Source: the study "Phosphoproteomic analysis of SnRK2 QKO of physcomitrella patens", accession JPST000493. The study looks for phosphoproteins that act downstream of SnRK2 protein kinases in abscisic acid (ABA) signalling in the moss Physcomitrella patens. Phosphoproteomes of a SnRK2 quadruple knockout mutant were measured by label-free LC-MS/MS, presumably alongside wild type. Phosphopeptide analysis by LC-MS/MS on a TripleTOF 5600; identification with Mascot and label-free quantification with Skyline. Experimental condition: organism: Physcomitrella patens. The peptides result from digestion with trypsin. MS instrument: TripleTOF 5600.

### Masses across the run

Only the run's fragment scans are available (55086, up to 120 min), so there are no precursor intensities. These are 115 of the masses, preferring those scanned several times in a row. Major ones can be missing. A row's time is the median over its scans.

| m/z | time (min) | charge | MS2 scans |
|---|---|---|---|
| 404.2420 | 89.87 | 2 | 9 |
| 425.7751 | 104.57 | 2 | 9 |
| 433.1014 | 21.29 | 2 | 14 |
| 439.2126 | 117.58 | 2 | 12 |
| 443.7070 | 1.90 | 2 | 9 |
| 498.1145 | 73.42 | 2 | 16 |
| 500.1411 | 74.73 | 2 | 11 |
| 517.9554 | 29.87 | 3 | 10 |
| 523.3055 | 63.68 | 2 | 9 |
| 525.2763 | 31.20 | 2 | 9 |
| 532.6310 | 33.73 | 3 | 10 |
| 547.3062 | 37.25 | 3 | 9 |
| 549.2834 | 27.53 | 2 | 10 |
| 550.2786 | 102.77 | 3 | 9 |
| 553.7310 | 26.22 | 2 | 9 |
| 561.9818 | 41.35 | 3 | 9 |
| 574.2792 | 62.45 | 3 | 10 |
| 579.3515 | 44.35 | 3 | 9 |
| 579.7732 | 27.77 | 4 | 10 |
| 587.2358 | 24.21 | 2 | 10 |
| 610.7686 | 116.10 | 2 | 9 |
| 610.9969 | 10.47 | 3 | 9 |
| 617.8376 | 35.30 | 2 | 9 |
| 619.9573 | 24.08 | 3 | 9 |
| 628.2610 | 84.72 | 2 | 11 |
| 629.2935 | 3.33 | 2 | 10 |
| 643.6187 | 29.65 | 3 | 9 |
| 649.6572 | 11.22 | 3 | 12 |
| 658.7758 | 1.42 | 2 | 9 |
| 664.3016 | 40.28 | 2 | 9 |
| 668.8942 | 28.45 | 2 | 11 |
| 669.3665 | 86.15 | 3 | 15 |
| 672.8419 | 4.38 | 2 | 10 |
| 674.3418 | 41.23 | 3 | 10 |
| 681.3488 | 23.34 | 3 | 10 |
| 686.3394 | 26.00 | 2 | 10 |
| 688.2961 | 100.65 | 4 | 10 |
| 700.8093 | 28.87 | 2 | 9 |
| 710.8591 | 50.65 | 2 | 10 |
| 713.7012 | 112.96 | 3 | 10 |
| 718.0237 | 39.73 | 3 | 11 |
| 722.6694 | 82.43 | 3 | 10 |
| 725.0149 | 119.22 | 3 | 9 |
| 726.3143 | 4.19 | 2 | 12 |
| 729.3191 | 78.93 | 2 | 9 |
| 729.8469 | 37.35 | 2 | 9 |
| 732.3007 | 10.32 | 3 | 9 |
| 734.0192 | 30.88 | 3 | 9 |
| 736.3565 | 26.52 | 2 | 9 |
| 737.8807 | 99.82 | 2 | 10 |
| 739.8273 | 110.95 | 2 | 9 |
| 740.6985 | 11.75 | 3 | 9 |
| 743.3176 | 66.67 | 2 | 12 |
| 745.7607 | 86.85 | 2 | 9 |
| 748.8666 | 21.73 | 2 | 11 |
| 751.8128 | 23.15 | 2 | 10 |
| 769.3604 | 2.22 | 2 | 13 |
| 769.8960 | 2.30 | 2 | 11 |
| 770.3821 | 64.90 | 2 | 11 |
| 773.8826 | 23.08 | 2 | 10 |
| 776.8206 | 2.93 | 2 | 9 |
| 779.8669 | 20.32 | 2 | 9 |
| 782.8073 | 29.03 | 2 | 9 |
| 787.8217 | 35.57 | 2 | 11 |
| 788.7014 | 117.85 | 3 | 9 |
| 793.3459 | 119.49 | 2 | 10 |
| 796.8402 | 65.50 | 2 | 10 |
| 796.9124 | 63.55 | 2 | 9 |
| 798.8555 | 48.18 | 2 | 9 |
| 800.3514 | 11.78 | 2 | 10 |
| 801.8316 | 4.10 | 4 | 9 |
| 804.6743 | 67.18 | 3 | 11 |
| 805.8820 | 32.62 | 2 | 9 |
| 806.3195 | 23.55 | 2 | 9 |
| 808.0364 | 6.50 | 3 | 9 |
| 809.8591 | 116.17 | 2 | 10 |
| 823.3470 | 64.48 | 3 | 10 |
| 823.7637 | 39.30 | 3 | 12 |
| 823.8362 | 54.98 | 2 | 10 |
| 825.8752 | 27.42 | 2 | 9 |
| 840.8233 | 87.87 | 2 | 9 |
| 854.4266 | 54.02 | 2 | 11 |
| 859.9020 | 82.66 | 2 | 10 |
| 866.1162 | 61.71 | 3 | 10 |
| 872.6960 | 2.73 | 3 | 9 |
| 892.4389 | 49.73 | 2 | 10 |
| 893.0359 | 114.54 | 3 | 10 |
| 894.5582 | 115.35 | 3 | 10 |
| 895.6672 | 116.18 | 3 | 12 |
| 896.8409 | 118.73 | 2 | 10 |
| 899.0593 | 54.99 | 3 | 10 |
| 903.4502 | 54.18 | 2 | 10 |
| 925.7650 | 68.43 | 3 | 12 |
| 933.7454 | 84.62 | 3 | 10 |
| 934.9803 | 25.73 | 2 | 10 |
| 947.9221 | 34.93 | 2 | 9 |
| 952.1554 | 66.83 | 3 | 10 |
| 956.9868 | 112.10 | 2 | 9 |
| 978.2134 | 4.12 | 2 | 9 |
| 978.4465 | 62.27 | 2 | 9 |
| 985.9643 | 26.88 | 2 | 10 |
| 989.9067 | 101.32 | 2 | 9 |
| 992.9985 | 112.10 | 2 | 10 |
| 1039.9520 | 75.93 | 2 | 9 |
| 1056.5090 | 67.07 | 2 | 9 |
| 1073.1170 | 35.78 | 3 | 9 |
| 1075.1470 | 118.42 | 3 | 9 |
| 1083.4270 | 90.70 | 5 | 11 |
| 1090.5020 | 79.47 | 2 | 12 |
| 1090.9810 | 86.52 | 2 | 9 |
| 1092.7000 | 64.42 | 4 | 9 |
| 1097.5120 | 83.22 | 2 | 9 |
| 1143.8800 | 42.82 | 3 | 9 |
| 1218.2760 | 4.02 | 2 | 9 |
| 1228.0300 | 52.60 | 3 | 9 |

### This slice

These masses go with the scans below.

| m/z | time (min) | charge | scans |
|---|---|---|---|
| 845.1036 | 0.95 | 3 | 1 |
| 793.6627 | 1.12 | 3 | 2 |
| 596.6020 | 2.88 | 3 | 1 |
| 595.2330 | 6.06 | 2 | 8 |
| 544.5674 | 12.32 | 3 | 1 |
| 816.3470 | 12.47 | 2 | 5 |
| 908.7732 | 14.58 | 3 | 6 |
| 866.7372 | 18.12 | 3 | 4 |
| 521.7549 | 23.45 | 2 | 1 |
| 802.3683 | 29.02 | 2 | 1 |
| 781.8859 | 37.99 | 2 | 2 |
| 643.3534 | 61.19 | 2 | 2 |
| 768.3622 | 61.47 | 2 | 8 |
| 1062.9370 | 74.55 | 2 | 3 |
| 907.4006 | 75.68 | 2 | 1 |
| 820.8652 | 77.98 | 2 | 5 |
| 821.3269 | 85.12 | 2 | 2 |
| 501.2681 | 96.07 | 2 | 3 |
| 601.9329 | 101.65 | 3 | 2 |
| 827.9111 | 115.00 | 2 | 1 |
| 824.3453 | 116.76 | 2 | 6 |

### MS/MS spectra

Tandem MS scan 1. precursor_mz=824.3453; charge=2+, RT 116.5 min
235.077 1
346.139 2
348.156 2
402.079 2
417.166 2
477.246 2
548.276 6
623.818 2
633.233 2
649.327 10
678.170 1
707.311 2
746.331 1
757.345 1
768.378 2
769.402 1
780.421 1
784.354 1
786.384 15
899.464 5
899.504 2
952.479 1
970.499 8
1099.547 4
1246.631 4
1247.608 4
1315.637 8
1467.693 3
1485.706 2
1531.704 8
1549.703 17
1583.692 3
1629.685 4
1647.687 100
Interpreted peaks: [(235.077, "b2"), (348.156, "internal FEA"), (402.079, "b3"), (477.246, "y4"), (548.276, "y5"), (623.818, "y11++"), (649.327, "y6"), (707.311, "y12++"), (768.378, "y7-H2O"), (786.384, "y7"), (899.464, "y8"), (952.479, "y9-H2O"), (970.499, "y9"), (1099.547, "y10"), (1246.631, "y11"), (1315.637, "y12-H3PO4"), (1647.687, "p")]
Interpretation: M[Oxidation]SS[Phospho]FEALHTATNSR 0.99

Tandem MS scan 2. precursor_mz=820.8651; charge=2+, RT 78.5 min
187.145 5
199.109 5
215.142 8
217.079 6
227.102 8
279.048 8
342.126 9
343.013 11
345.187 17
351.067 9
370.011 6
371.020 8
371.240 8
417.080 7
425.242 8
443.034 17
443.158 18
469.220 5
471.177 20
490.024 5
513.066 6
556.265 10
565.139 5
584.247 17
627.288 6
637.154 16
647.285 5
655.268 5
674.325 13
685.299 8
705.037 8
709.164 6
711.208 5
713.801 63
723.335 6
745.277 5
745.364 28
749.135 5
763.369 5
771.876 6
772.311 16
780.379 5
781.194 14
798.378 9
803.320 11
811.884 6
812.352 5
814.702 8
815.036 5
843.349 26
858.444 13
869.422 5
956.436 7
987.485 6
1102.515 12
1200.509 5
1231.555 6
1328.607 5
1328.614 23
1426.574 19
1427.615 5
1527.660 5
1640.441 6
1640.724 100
Interpreted peaks: [(187.145, "a2"), (199.109, "internal TP"), (215.142, "b2"), (227.102, "internal PE"), (371.240, "y3-H3PO4"), (469.220, "y3"), (471.177, "internal PEDE"), (556.265, "b5"), (584.247, "y4"), (674.325, "y6-H3PO4"), (685.299, "b6"), (713.801, "y12++"), (745.364, "y7-H3PO4"), (771.876, "p-H3PO4++"), (772.311, "y6"), (780.379, "b7-H2O"), (798.378, "b7"), (812.352, "p-NH3++"), (843.349, "y7"), (858.444, "y8-H3PO4"), (869.422, "b8"), (956.436, "y8"), (987.485, "y9-H3PO4"), (1102.515, "y10-H3PO4"), (1200.509, "y10"), (1231.555, "y11-H3PO4"), (1328.614, "y12-H3PO4"), (1426.574, "y12"), (1527.660, "y13"), (1640.724, "p")]
Interpretation: ITPEDEIAGMDLT[Phospho]R 0.99

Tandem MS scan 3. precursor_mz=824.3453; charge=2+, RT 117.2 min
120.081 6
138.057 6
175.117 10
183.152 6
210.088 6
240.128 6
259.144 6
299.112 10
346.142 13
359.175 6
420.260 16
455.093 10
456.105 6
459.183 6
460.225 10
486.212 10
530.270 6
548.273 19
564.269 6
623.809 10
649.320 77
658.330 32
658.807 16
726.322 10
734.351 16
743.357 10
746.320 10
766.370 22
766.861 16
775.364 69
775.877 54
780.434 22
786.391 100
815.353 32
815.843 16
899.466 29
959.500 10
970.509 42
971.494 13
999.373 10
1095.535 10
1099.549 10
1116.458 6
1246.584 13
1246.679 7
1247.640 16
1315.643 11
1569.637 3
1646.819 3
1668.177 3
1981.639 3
Same precursor as scan 1. Recurring here: that scan's y5, y6, y7, y8, y9, y10 and y11++.
Interpreted peaks: [(120.081, "immonium F"), (175.117, "y1"), (530.270, "y5-H2O"), (548.273, "y5"), (623.809, "y11++"), (649.320, "y6"), (658.330, "y12-H3PO4++"), (775.364, "p-H3PO4++"), (786.391, "y7"), (815.353, "p-H2O++"), (815.843, "p-NH3++"), (899.466, "y8"), (970.509, "y9"), (999.373, "b8"), (1099.549, "y10"), (1315.643, "y12-H3PO4")]
Interpretation: M[Oxidation]SS[Phospho]FEALHTATNSR 0.75; else M[Oxidation]S[Phospho]SFEALHTATNSR 0.20
Localization is not certain.

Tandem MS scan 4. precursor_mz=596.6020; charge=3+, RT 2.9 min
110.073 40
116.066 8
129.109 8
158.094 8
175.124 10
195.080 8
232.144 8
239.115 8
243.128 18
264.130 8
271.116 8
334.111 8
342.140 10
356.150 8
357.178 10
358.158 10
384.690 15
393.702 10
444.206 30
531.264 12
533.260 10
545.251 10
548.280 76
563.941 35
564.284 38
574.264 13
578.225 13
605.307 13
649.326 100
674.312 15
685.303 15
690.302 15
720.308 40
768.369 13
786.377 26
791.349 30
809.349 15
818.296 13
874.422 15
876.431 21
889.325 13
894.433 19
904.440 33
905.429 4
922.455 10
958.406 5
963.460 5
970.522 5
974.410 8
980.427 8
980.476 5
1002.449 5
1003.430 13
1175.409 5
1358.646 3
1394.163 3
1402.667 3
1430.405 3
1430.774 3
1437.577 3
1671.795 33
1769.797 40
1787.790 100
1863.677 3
Relative to scan 1, the neutral mass is about 140.11 Da heavier. Shared peaks include that scan's y5, y6 and y7.
Interpreted peaks: [(110.073, "immonium H"), (158.094, "y1-NH3"), (239.115, "internal HT"), (358.158, "b3-NH3"), (384.690, "y7-H2O++"), (393.702, "y7++"), (444.206, "b4-H3PO4"), (548.280, "y5"), (563.941, "p-H3PO4+++"), (649.326, "y6"), (720.308, "b6-H3PO4"), (768.369, "y7-H2O"), (786.377, "y7"), (791.349, "b7-H3PO4"), (818.296, "b6"), (889.325, "b7"), (904.440, "b8-H3PO4"), (970.522, "y9"), (1402.667, "y13-H3PO4"), (1787.790, "p")]
Interpretation: RMSS[Phospho]FEALHTATNSR 0.50; else RMS[Phospho]SFEALHTATNSR 0.45
Localization is not certain.

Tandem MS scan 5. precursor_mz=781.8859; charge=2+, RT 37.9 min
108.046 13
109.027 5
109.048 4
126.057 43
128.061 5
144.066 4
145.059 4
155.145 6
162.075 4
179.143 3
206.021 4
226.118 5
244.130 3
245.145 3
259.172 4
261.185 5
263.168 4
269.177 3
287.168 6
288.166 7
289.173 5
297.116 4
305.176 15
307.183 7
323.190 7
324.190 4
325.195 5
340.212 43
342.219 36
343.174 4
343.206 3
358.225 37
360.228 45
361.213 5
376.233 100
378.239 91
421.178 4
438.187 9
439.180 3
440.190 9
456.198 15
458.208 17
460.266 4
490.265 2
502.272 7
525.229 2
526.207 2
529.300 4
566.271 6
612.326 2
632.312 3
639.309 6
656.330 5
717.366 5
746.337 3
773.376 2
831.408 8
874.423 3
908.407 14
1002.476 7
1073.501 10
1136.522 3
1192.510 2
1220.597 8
Interpreted peaks: [(226.118, "b3-H2O"), (244.130, "b3"), (460.266, "y3"), (490.265, "b5"), (632.312, "y5"), (773.376, "p-NH3++"), (874.423, "y7"), (1002.476, "y8"), (1073.501, "y9"), (1220.597, "y10")]
Interpretation: ATAVFAQQNGDWVR 0.45

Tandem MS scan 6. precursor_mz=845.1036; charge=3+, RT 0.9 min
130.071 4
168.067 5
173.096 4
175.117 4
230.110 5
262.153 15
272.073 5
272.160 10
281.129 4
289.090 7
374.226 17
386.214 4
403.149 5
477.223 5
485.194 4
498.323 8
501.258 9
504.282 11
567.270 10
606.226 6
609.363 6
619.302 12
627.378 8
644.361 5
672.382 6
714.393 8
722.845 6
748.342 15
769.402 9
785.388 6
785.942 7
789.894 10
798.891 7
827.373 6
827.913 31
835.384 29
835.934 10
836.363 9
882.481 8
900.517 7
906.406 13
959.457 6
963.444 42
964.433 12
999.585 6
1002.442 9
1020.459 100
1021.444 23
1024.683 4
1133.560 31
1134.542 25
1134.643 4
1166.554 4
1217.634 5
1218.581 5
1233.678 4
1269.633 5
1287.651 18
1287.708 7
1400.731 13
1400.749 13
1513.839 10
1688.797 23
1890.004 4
Interpreted peaks: [(175.117, "y1"), (262.153, "y2"), (272.160, "b3"), (403.149, "internal ASED"), (498.323, "b5"), (504.282, "y4"), (567.270, "y11++"), (609.363, "b6-H2O"), (619.302, "y5"), (627.378, "b6"), (714.393, "b7"), (748.342, "y6"), (835.384, "y7"), (882.481, "b9-H2O"), (900.517, "b9"), (906.406, "y8"), (963.444, "y9"), (999.585, "b10"), (1002.442, "y10-H2O"), (1020.459, "y10"), (1133.560, "y11"), (1269.633, "b13-H2O"), (1287.651, "b13"), (1400.749, "b14"), (1513.839, "b15")]
Interpretation: TAVLLESSVVC[Carbamidomethyl]GAILGGASEDEISR 0.90

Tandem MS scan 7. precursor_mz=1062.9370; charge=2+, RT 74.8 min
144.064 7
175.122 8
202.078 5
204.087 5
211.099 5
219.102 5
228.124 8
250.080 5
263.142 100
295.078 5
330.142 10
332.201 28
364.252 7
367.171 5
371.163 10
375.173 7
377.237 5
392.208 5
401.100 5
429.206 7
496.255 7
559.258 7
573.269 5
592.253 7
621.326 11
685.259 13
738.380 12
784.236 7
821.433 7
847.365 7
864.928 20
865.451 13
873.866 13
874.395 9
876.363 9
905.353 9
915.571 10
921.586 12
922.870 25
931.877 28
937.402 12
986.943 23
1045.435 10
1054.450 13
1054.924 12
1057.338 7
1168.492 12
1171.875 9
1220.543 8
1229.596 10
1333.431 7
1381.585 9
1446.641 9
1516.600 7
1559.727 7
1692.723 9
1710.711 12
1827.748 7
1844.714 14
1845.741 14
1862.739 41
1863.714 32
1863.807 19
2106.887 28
Interpreted peaks: no assignments
Interpretation: none found

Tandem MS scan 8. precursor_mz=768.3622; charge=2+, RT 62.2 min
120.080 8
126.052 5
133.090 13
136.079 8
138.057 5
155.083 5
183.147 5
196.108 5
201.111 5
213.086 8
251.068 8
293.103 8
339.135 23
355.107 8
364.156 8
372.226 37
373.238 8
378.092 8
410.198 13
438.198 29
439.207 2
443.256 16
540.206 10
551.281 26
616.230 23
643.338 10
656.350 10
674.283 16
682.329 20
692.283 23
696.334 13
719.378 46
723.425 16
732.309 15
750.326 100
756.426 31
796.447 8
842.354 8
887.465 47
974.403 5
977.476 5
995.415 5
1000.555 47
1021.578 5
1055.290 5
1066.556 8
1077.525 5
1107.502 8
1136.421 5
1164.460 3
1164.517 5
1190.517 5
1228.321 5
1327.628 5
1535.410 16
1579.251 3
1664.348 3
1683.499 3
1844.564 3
Interpreted peaks: [(155.083, "internal PG"), (213.086, "internal PD"), (339.135, "b4-H3PO4"), (372.226, "y4"), (438.198, "b5-H3PO4"), (443.256, "y5"), (551.281, "b6-H3PO4"), (643.338, "y7"), (656.350, "y13++"), (682.329, "b7-H3PO4"), (719.378, "p-H3PO4++"), (756.426, "y8"), (887.465, "y9"), (1000.555, "y10"), (1164.517, "b11")]
Interpretation: GS[Phospho]PDVLMIEAAPGAK 0.99

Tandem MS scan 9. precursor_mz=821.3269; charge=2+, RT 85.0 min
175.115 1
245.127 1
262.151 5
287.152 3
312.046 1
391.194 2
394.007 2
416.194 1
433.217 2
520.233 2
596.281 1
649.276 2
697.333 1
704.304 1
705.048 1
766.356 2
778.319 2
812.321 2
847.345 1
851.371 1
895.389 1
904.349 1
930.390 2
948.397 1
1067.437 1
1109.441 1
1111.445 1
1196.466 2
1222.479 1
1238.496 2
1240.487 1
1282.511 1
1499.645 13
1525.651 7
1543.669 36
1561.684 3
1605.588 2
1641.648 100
Interpreted peaks: [(245.127, "y2-NH3"), (262.151, "y2"), (287.152, "b2-NH3"), (391.194, "y3"), (416.194, "b3-NH3"), (433.217, "b3"), (520.233, "y4"), (596.281, "b4"), (649.276, "y5"), (697.333, "b5"), (766.356, "b6-H3PO4"), (778.319, "y6"), (812.321, "p-H2O++"), (847.345, "y7-H3PO4"), (895.389, "b7-H3PO4"), (948.397, "y8-H3PO4"), (1111.445, "y9-H3PO4"), (1240.487, "y10-H3PO4"), (1282.511, "b10-H3PO4"), (1641.648, "p")]
Interpretation: FREYTS[Phospho]EEEESR 0.98

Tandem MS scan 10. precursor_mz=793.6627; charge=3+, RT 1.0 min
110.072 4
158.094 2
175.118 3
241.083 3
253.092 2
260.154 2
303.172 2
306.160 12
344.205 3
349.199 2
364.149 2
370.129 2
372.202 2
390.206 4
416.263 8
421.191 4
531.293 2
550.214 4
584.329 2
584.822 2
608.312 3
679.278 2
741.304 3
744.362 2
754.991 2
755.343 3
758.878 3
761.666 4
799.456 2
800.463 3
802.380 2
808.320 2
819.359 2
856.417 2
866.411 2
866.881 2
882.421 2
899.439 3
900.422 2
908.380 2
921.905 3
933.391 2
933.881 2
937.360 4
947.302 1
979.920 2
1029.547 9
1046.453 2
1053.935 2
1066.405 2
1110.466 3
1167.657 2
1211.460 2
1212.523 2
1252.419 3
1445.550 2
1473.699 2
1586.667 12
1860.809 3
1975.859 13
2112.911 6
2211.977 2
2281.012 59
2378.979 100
Interpreted peaks: [(110.072, "immonium H"), (158.094, "y1-NH3"), (175.118, "y1"), (303.172, "y2"), (306.160, "b3-H3PO4"), (344.205, "y5++"), (416.263, "y3"), (421.191, "b4-H3PO4"), (531.293, "y4"), (608.312, "y10++"), (679.278, "b6-H3PO4"), (808.320, "b7-H3PO4"), (899.439, "y7-NH3"), (921.905, "y15-H2O++"), (933.391, "b16-H3PO4++"), (937.360, "b8-H3PO4"), (979.920, "y16-NH3++"), (1029.547, "y8"), (1053.935, "b18-H3PO4++"), (1066.405, "b9-H3PO4"), (1473.699, "y12"), (1860.809, "y15"), (1975.859, "y16"), (2112.911, "y17"), (2211.977, "y18"), (2378.979, "p")]
Interpretation: S[Phospho]VHDEEEEEADINDRDLQR 0.99

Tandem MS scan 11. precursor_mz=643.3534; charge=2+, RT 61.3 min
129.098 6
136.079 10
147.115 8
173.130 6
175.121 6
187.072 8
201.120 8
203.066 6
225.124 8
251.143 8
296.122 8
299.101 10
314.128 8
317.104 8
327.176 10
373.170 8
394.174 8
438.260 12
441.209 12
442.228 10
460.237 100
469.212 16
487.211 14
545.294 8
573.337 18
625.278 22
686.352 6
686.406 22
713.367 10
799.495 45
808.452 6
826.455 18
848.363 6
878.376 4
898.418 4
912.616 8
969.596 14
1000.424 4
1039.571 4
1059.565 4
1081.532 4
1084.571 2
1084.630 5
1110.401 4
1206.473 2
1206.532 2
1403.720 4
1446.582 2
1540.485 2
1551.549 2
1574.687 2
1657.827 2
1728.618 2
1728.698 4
Interpreted peaks: [(147.115, "y1"), (203.066, "internal SD"), (299.101, "b4-H2O"), (317.104, "b4"), (373.170, "internal SDGL"), (442.228, "y4-H2O"), (460.237, "y4"), (469.212, "b6-H2O"), (487.211, "b6"), (686.406, "y6"), (799.495, "y7"), (808.452, "b9-H2O"), (826.455, "b9"), (969.596, "y9"), (1084.630, "y10")]
Interpretation: GGSDGLLLLPTDK 0.99

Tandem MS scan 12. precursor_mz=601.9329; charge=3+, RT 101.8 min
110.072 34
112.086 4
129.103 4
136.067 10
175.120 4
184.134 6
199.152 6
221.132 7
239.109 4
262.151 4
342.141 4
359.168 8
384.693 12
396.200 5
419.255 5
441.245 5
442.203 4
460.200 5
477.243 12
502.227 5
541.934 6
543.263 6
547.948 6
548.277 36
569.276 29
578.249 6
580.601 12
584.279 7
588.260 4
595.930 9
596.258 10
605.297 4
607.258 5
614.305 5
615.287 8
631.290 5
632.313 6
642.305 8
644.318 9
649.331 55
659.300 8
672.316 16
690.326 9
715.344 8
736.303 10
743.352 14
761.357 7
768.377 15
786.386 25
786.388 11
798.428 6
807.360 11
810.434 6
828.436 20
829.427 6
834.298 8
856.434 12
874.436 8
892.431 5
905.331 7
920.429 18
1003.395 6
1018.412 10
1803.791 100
Compared with scan 1, this peptide measures about 156.10 Da heavier. Shared peaks include that scan's y4, y5, y6 and y7.
Interpreted peaks: [(110.072, "immonium H"), (112.086, "immonium R-NH3"), (175.120, "y1"), (262.151, "y2"), (359.168, "y3-NH3"), (384.693, "y7-H2O++"), (460.200, "b4-H3PO4"), (477.243, "y4"), (548.277, "y5"), (569.276, "p-H3PO4+++"), (578.249, "b9++"), (580.601, "p-CH4SO+++"), (595.930, "p-H2O+++"), (596.258, "p-NH3+++"), (607.258, "b5-H3PO4"), (615.287, "b11-H3PO4++"), (632.313, "y6-NH3"), (649.331, "y6"), (736.303, "b6-H3PO4"), (768.377, "y7-H2O"), (786.386, "y7"), (807.360, "b7-H3PO4"), (834.298, "b6"), (905.331, "b7"), (920.429, "b8-H3PO4"), (1018.412, "b8"), (1803.791, "p")]
Interpretation: RM[Oxidation]SS[Phospho]FEALHTATNSR 0.55; else RM[Oxidation]S[Phospho]SFEALHTATNSR 0.40
Localization is not certain.

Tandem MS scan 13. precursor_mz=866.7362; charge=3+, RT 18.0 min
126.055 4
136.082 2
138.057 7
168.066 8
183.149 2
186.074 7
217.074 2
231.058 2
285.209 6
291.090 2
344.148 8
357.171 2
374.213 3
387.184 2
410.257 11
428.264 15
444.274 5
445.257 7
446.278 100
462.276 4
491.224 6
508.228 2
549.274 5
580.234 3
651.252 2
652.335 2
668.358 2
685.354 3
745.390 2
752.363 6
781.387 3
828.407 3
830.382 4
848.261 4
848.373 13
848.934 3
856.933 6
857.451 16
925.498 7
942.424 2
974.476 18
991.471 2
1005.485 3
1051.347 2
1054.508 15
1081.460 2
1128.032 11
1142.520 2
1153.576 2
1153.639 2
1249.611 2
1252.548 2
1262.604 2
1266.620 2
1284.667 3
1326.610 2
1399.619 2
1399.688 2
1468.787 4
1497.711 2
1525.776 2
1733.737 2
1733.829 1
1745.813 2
Interpreted peaks: [(231.058, "b2"), (344.148, "b3"), (549.274, "y4"), (651.252, "b5"), (925.498, "y17-H3PO4++"), (974.476, "y17++"), (1054.508, "y18++"), (1128.032, "y19++"), (1284.667, "y11-H3PO4"), (1468.787, "y13-H3PO4"), (1525.776, "y14-H3PO4"), (1733.829, "y15-H2O")]
Interpretation: DDLFC[Carbamidomethyl]PVQGAIMITAS[Phospho]HLPYNR 0.65; else DDLFC[Carbamidomethyl]PVQGAIMIT[Phospho]ASHLPYNR 0.25
Localization is not certain.

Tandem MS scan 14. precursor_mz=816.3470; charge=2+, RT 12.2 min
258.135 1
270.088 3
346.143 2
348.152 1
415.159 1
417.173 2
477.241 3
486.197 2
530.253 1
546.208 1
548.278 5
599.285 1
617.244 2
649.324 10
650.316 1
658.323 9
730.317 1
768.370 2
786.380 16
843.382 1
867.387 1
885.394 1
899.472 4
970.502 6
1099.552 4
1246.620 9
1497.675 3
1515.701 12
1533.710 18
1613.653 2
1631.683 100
Relative to scan 1, the neutral mass is about 16.00 Da lighter. The peaks in common include scan 1's y4, y5, y6, y7, y8, y9, y10 and y11.
Interpreted peaks: [(348.152, "internal FEA"), (477.241, "y4"), (548.278, "y5"), (649.324, "y6"), (658.323, "y12-H3PO4++"), (768.370, "y7-H2O"), (786.380, "y7"), (885.394, "b8-H3PO4"), (899.472, "y8"), (970.502, "y9"), (1099.552, "y10"), (1246.620, "y11"), (1631.683, "p")]
Interpretation: MSS[Phospho]FEALHTATNSR 0.90; else MS[Phospho]SFEALHTATNSR 0.05
Localization is not certain.

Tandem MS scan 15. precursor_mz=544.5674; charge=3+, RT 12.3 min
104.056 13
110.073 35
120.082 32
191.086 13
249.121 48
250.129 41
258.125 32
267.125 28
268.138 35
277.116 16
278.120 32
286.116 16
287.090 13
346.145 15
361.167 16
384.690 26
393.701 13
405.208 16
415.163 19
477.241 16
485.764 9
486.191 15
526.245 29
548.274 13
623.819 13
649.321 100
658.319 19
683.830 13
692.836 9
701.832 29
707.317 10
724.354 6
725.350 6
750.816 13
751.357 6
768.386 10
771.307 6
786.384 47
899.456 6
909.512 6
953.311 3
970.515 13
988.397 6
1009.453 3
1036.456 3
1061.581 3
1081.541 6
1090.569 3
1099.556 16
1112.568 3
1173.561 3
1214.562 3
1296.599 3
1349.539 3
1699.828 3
The same neutral mass as scan 14, at another charge and at about the same time. Recurring here: scan 14's y4, y5, y6, y7, y8, y9 and y10.
Interpreted peaks: [(104.056, "immonium M"), (110.073, "immonium H"), (120.082, "immonium F"), (191.086, "a2"), (384.690, "y7-H2O++"), (393.701, "y7++"), (477.241, "y4"), (485.764, "y9++"), (548.274, "y5"), (623.819, "y11++"), (649.321, "y6"), (658.319, "y12-H3PO4++"), (701.832, "y13-H3PO4++"), (707.317, "y12++"), (750.816, "y13++"), (768.386, "y7-H2O"), (786.384, "y7"), (899.456, "y8"), (970.515, "y9"), (1081.541, "y10-H2O"), (1099.556, "y10")]
Interpretation: MSS[Phospho]FEALHTATNSR 0.95

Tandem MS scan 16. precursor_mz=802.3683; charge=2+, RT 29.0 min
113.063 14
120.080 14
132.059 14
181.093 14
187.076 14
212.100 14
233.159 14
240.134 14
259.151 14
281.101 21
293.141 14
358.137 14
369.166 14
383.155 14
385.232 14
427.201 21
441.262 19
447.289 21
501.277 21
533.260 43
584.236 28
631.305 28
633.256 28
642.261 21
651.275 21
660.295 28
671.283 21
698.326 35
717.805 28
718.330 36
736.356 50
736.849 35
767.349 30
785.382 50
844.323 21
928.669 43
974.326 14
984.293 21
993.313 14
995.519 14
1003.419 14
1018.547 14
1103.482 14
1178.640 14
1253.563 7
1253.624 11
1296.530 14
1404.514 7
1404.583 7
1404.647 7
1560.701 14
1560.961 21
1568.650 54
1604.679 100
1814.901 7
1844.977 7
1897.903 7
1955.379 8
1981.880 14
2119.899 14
Interpreted peaks: no assignments
Interpretation: none found

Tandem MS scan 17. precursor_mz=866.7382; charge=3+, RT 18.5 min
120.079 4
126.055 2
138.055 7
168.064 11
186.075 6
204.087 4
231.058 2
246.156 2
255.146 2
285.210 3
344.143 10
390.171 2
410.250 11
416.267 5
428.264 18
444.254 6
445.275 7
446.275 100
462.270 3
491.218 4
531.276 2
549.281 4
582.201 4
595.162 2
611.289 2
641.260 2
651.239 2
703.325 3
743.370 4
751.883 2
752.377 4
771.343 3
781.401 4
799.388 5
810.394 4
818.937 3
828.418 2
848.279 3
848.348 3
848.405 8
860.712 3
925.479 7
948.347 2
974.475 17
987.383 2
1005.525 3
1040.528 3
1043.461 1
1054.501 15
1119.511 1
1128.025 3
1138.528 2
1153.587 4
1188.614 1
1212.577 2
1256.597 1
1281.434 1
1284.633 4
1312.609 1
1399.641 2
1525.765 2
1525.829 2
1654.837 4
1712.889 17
Interpreted peaks: [(120.079, "immonium F"), (231.058, "b2"), (344.143, "b3"), (491.218, "b4"), (549.281, "y4"), (651.239, "b5"), (925.479, "y17-H3PO4++"), (974.475, "y17++"), (1005.525, "y18-H3PO4++"), (1040.528, "y9-H3PO4"), (1054.501, "y18++"), (1119.511, "y19-NH3++"), (1128.025, "y19++"), (1284.633, "y11-H3PO4"), (1525.765, "y14-H3PO4")]
Interpretation: DDLFC[Carbamidomethyl]PVQGAIMITAS[Phospho]HLPYNR 0.65; else DDLFC[Carbamidomethyl]PVQGAIMIT[Phospho]ASHLPYNR 0.25
Localization is not certain.

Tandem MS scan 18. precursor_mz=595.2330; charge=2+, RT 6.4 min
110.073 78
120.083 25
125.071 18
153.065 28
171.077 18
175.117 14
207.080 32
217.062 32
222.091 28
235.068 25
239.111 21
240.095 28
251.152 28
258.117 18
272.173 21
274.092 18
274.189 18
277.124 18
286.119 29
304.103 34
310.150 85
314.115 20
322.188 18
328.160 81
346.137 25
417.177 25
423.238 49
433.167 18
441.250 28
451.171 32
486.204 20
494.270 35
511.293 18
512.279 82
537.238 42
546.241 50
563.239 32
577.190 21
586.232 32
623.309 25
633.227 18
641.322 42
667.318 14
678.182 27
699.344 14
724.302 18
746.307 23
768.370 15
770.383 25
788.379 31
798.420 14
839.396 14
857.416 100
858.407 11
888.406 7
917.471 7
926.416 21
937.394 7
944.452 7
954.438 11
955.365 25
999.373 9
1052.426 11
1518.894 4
Compared with scan 1, this peptide measures about 458.22 Da lighter. Moved by the same mass: that scan's y7 to 328.160 (y3 here), y9 to 512.279 (y5 here), y10 to 641.322 (y6 here).
Interpreted peaks: [(110.073, "immonium H"), (171.077, "b2-CH4SO"), (207.080, "a2"), (217.062, "b2-H2O"), (239.111, "internal HT"), (310.150, "y3-H2O"), (322.188, "internal ALH"), (328.160, "y3"), (423.238, "y4-H2O"), (494.270, "y5-H2O"), (512.279, "y5"), (546.241, "p-H3PO4++"), (623.309, "y6-H2O"), (641.322, "y6"), (678.182, "b5"), (770.383, "y7-H2O"), (857.416, "y8-H3PO4")]
Interpretation: M[Oxidation]SS[Phospho]FEALHTA 0.90; else M[Oxidation]S[Phospho]SFEALHTA 0.10
Localization is not certain.

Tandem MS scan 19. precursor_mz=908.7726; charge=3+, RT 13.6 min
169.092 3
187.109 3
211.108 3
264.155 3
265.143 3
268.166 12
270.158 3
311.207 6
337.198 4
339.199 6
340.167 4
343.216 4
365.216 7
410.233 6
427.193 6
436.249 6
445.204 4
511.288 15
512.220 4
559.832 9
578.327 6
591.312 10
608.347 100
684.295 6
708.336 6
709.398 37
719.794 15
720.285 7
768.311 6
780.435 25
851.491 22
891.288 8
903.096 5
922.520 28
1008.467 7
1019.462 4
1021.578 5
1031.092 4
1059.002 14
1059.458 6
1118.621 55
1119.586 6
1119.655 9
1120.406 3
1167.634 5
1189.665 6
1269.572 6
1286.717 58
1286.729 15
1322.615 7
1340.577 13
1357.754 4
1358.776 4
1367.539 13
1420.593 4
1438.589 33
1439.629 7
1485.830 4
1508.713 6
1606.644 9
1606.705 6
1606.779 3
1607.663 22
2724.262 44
Interpreted peaks: [(268.166, "internal APV"), (340.167, "b5-H2O"), (365.216, "internal PAPV"), (427.193, "b6-H2O"), (445.204, "b6"), (511.288, "y11++"), (608.347, "y6"), (708.336, "b9-H3PO4"), (709.398, "y7"), (780.435, "y8"), (903.096, "p-NH3+++"), (922.520, "y10"), (1021.578, "y11"), (1118.621, "y12"), (1189.665, "y13"), (1269.572, "b15-H3PO4"), (1286.717, "y14"), (1357.754, "y15"), (1367.539, "b15"), (1420.593, "b16-H2O"), (1438.589, "b16"), (1485.830, "y16"), (1508.713, "b18-H3PO4"), (1606.705, "b18")]
Interpretation: TGAGASPPS[Phospho]SSGTTQAPAPVAAATPPAPAR 0.30; else TGAGASPPSSS[Phospho]GTTQAPAPVAAATPPAPAR 0.20; else TGAGASPPSS[Phospho]SGTTQAPAPVAAATPPAPAR 0.20; else TGAGASPPSSSGT[Phospho]TQAPAPVAAATPPAPAR 0.05
Localization is not certain.

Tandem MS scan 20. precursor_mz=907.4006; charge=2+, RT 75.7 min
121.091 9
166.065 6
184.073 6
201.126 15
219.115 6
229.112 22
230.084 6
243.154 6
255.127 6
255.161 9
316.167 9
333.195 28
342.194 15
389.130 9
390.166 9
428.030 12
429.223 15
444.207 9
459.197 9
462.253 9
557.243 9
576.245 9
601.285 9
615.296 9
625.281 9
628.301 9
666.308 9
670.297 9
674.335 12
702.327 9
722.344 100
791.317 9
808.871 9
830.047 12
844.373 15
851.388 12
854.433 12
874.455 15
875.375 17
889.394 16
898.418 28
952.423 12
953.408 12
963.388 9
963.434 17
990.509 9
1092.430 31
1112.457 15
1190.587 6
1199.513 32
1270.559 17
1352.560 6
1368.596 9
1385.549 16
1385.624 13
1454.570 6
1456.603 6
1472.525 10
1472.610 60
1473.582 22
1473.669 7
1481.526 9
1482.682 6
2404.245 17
Interpreted peaks: [(201.126, "a2"), (316.167, "y2-NH3"), (333.195, "y2"), (342.194, "b3"), (390.166, "internal EPY"), (576.245, "internal PYEW"), (615.296, "b6"), (674.335, "a7"), (702.327, "b7"), (722.344, "y5"), (851.388, "y6"), (952.423, "y7"), (963.388, "b9"), (1092.430, "b10"), (1112.457, "y8"), (1199.513, "y9"), (1270.559, "y10"), (1352.560, "b12"), (1385.549, "y11"), (1454.570, "y12-H2O"), (1472.610, "y12")]
Interpretation: DLISDASC[Carbamidomethyl]TEPYEWK 0.99

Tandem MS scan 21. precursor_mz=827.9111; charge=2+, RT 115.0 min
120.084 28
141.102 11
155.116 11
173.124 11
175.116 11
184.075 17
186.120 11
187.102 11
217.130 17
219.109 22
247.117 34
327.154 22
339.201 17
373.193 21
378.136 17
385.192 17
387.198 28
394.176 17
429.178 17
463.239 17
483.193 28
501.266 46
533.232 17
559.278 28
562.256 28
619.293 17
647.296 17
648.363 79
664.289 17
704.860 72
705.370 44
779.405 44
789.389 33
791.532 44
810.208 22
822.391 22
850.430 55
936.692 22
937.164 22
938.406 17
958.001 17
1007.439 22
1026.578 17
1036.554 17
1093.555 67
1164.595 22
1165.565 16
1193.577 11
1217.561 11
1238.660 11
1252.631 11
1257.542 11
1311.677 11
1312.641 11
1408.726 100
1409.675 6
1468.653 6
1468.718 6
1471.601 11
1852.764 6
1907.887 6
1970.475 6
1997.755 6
Interpreted peaks: [(619.293, "b6"), (648.363, "y5"), (704.860, "y12++"), (779.405, "y6"), (1007.439, "b9"), (1093.555, "y9"), (1164.595, "y10"), (1217.561, "b11"), (1311.677, "y11"), (1408.726, "y12")]
Interpretation: M[Oxidation]VPFAGWAMPIQYK 0.99

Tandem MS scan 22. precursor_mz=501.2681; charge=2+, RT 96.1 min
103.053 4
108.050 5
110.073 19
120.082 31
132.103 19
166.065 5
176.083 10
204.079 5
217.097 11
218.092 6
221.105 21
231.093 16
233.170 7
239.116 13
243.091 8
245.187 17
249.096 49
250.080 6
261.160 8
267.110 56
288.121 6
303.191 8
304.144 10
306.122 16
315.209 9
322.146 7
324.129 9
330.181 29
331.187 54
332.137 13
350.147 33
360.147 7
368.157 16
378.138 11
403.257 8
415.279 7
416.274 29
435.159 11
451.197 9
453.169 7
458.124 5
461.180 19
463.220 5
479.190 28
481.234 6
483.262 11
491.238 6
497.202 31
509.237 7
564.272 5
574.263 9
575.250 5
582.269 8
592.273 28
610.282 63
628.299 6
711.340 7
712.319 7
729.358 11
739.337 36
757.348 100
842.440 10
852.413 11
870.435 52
Interpreted peaks: [(110.073, "immonium H"), (120.082, "immonium F"), (132.103, "y1"), (239.116, "a2"), (245.187, "y2"), (249.096, "b2-H2O"), (261.160, "internal LF"), (267.110, "b2"), (350.147, "b3-H2O"), (368.157, "b3"), (479.190, "b4-H2O"), (497.202, "b4"), (592.273, "b5-H2O"), (610.282, "b5"), (729.358, "a6"), (739.337, "b6-H2O"), (757.348, "b6"), (842.440, "a7"), (852.413, "b7-H2O"), (870.435, "b7")]
Interpretation: EHTELFLL 0.99

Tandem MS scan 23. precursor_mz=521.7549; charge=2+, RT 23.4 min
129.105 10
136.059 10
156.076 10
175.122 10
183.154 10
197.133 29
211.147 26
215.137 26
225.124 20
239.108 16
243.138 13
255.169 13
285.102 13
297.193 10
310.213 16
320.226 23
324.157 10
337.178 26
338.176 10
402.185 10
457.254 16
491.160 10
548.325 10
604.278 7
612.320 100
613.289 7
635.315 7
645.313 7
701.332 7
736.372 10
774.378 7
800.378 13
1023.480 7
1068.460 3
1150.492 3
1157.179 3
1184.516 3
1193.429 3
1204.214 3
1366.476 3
Interpreted peaks: [(156.076, "y1"), (215.137, "a2"), (225.124, "b2-H2O"), (243.138, "b2"), (285.102, "y2-H2O"), (310.213, "internal PIV"), (402.185, "y3"), (548.325, "y5-CH4SO"), (612.320, "y5"), (800.378, "y7")]
Interpretation: ELGMPIVM[Oxidation]H 0.95

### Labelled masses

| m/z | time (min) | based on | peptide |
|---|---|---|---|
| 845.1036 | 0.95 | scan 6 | TAVLLESSVVC[Carbamidomethyl]GAILGGASEDEISR |
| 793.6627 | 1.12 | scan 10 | S[Phospho]VHDEEEEEADINDRDLQR |
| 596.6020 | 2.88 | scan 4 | RMSS[Phospho]FEALHTATNSR (site uncertain) |
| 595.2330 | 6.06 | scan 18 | M[Oxidation]SS[Phospho]FEALHTA (site uncertain) |
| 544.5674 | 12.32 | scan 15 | MSS[Phospho]FEALHTATNSR |
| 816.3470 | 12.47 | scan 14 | MSS[Phospho]FEALHTATNSR (site uncertain) |
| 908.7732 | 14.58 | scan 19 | TGAGASPPS[Phospho]SSGTTQAPAPVAAATPPAPAR (only a guess) |
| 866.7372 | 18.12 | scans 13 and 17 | DDLFC[Carbamidomethyl]PVQGAIMITAS[Phospho]HLPYNR (site uncertain) |
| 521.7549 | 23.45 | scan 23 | ELGMPIVM[Oxidation]H |
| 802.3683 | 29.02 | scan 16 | not assigned |
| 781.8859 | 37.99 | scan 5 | ATAVFAQQNGDWVR (only a guess) |
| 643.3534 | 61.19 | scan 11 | GGSDGLLLLPTDK |
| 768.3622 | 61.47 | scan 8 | GS[Phospho]PDVLMIEAAPGAK |
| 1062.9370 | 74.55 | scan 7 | not assigned |
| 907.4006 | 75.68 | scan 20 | DLISDASC[Carbamidomethyl]TEPYEWK |
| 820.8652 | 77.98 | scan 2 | ITPEDEIAGMDLT[Phospho]R |
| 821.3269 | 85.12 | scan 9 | FREYTS[Phospho]EEEESR |
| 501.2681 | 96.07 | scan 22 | EHTELFLL |
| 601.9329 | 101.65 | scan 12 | RM[Oxidation]SS[Phospho]FEALHTATNSR (site uncertain) |
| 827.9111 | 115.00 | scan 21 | M[Oxidation]VPFAGWAMPIQYK |
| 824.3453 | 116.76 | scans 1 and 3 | M[Oxidation]SS[Phospho]FEALHTATNSR |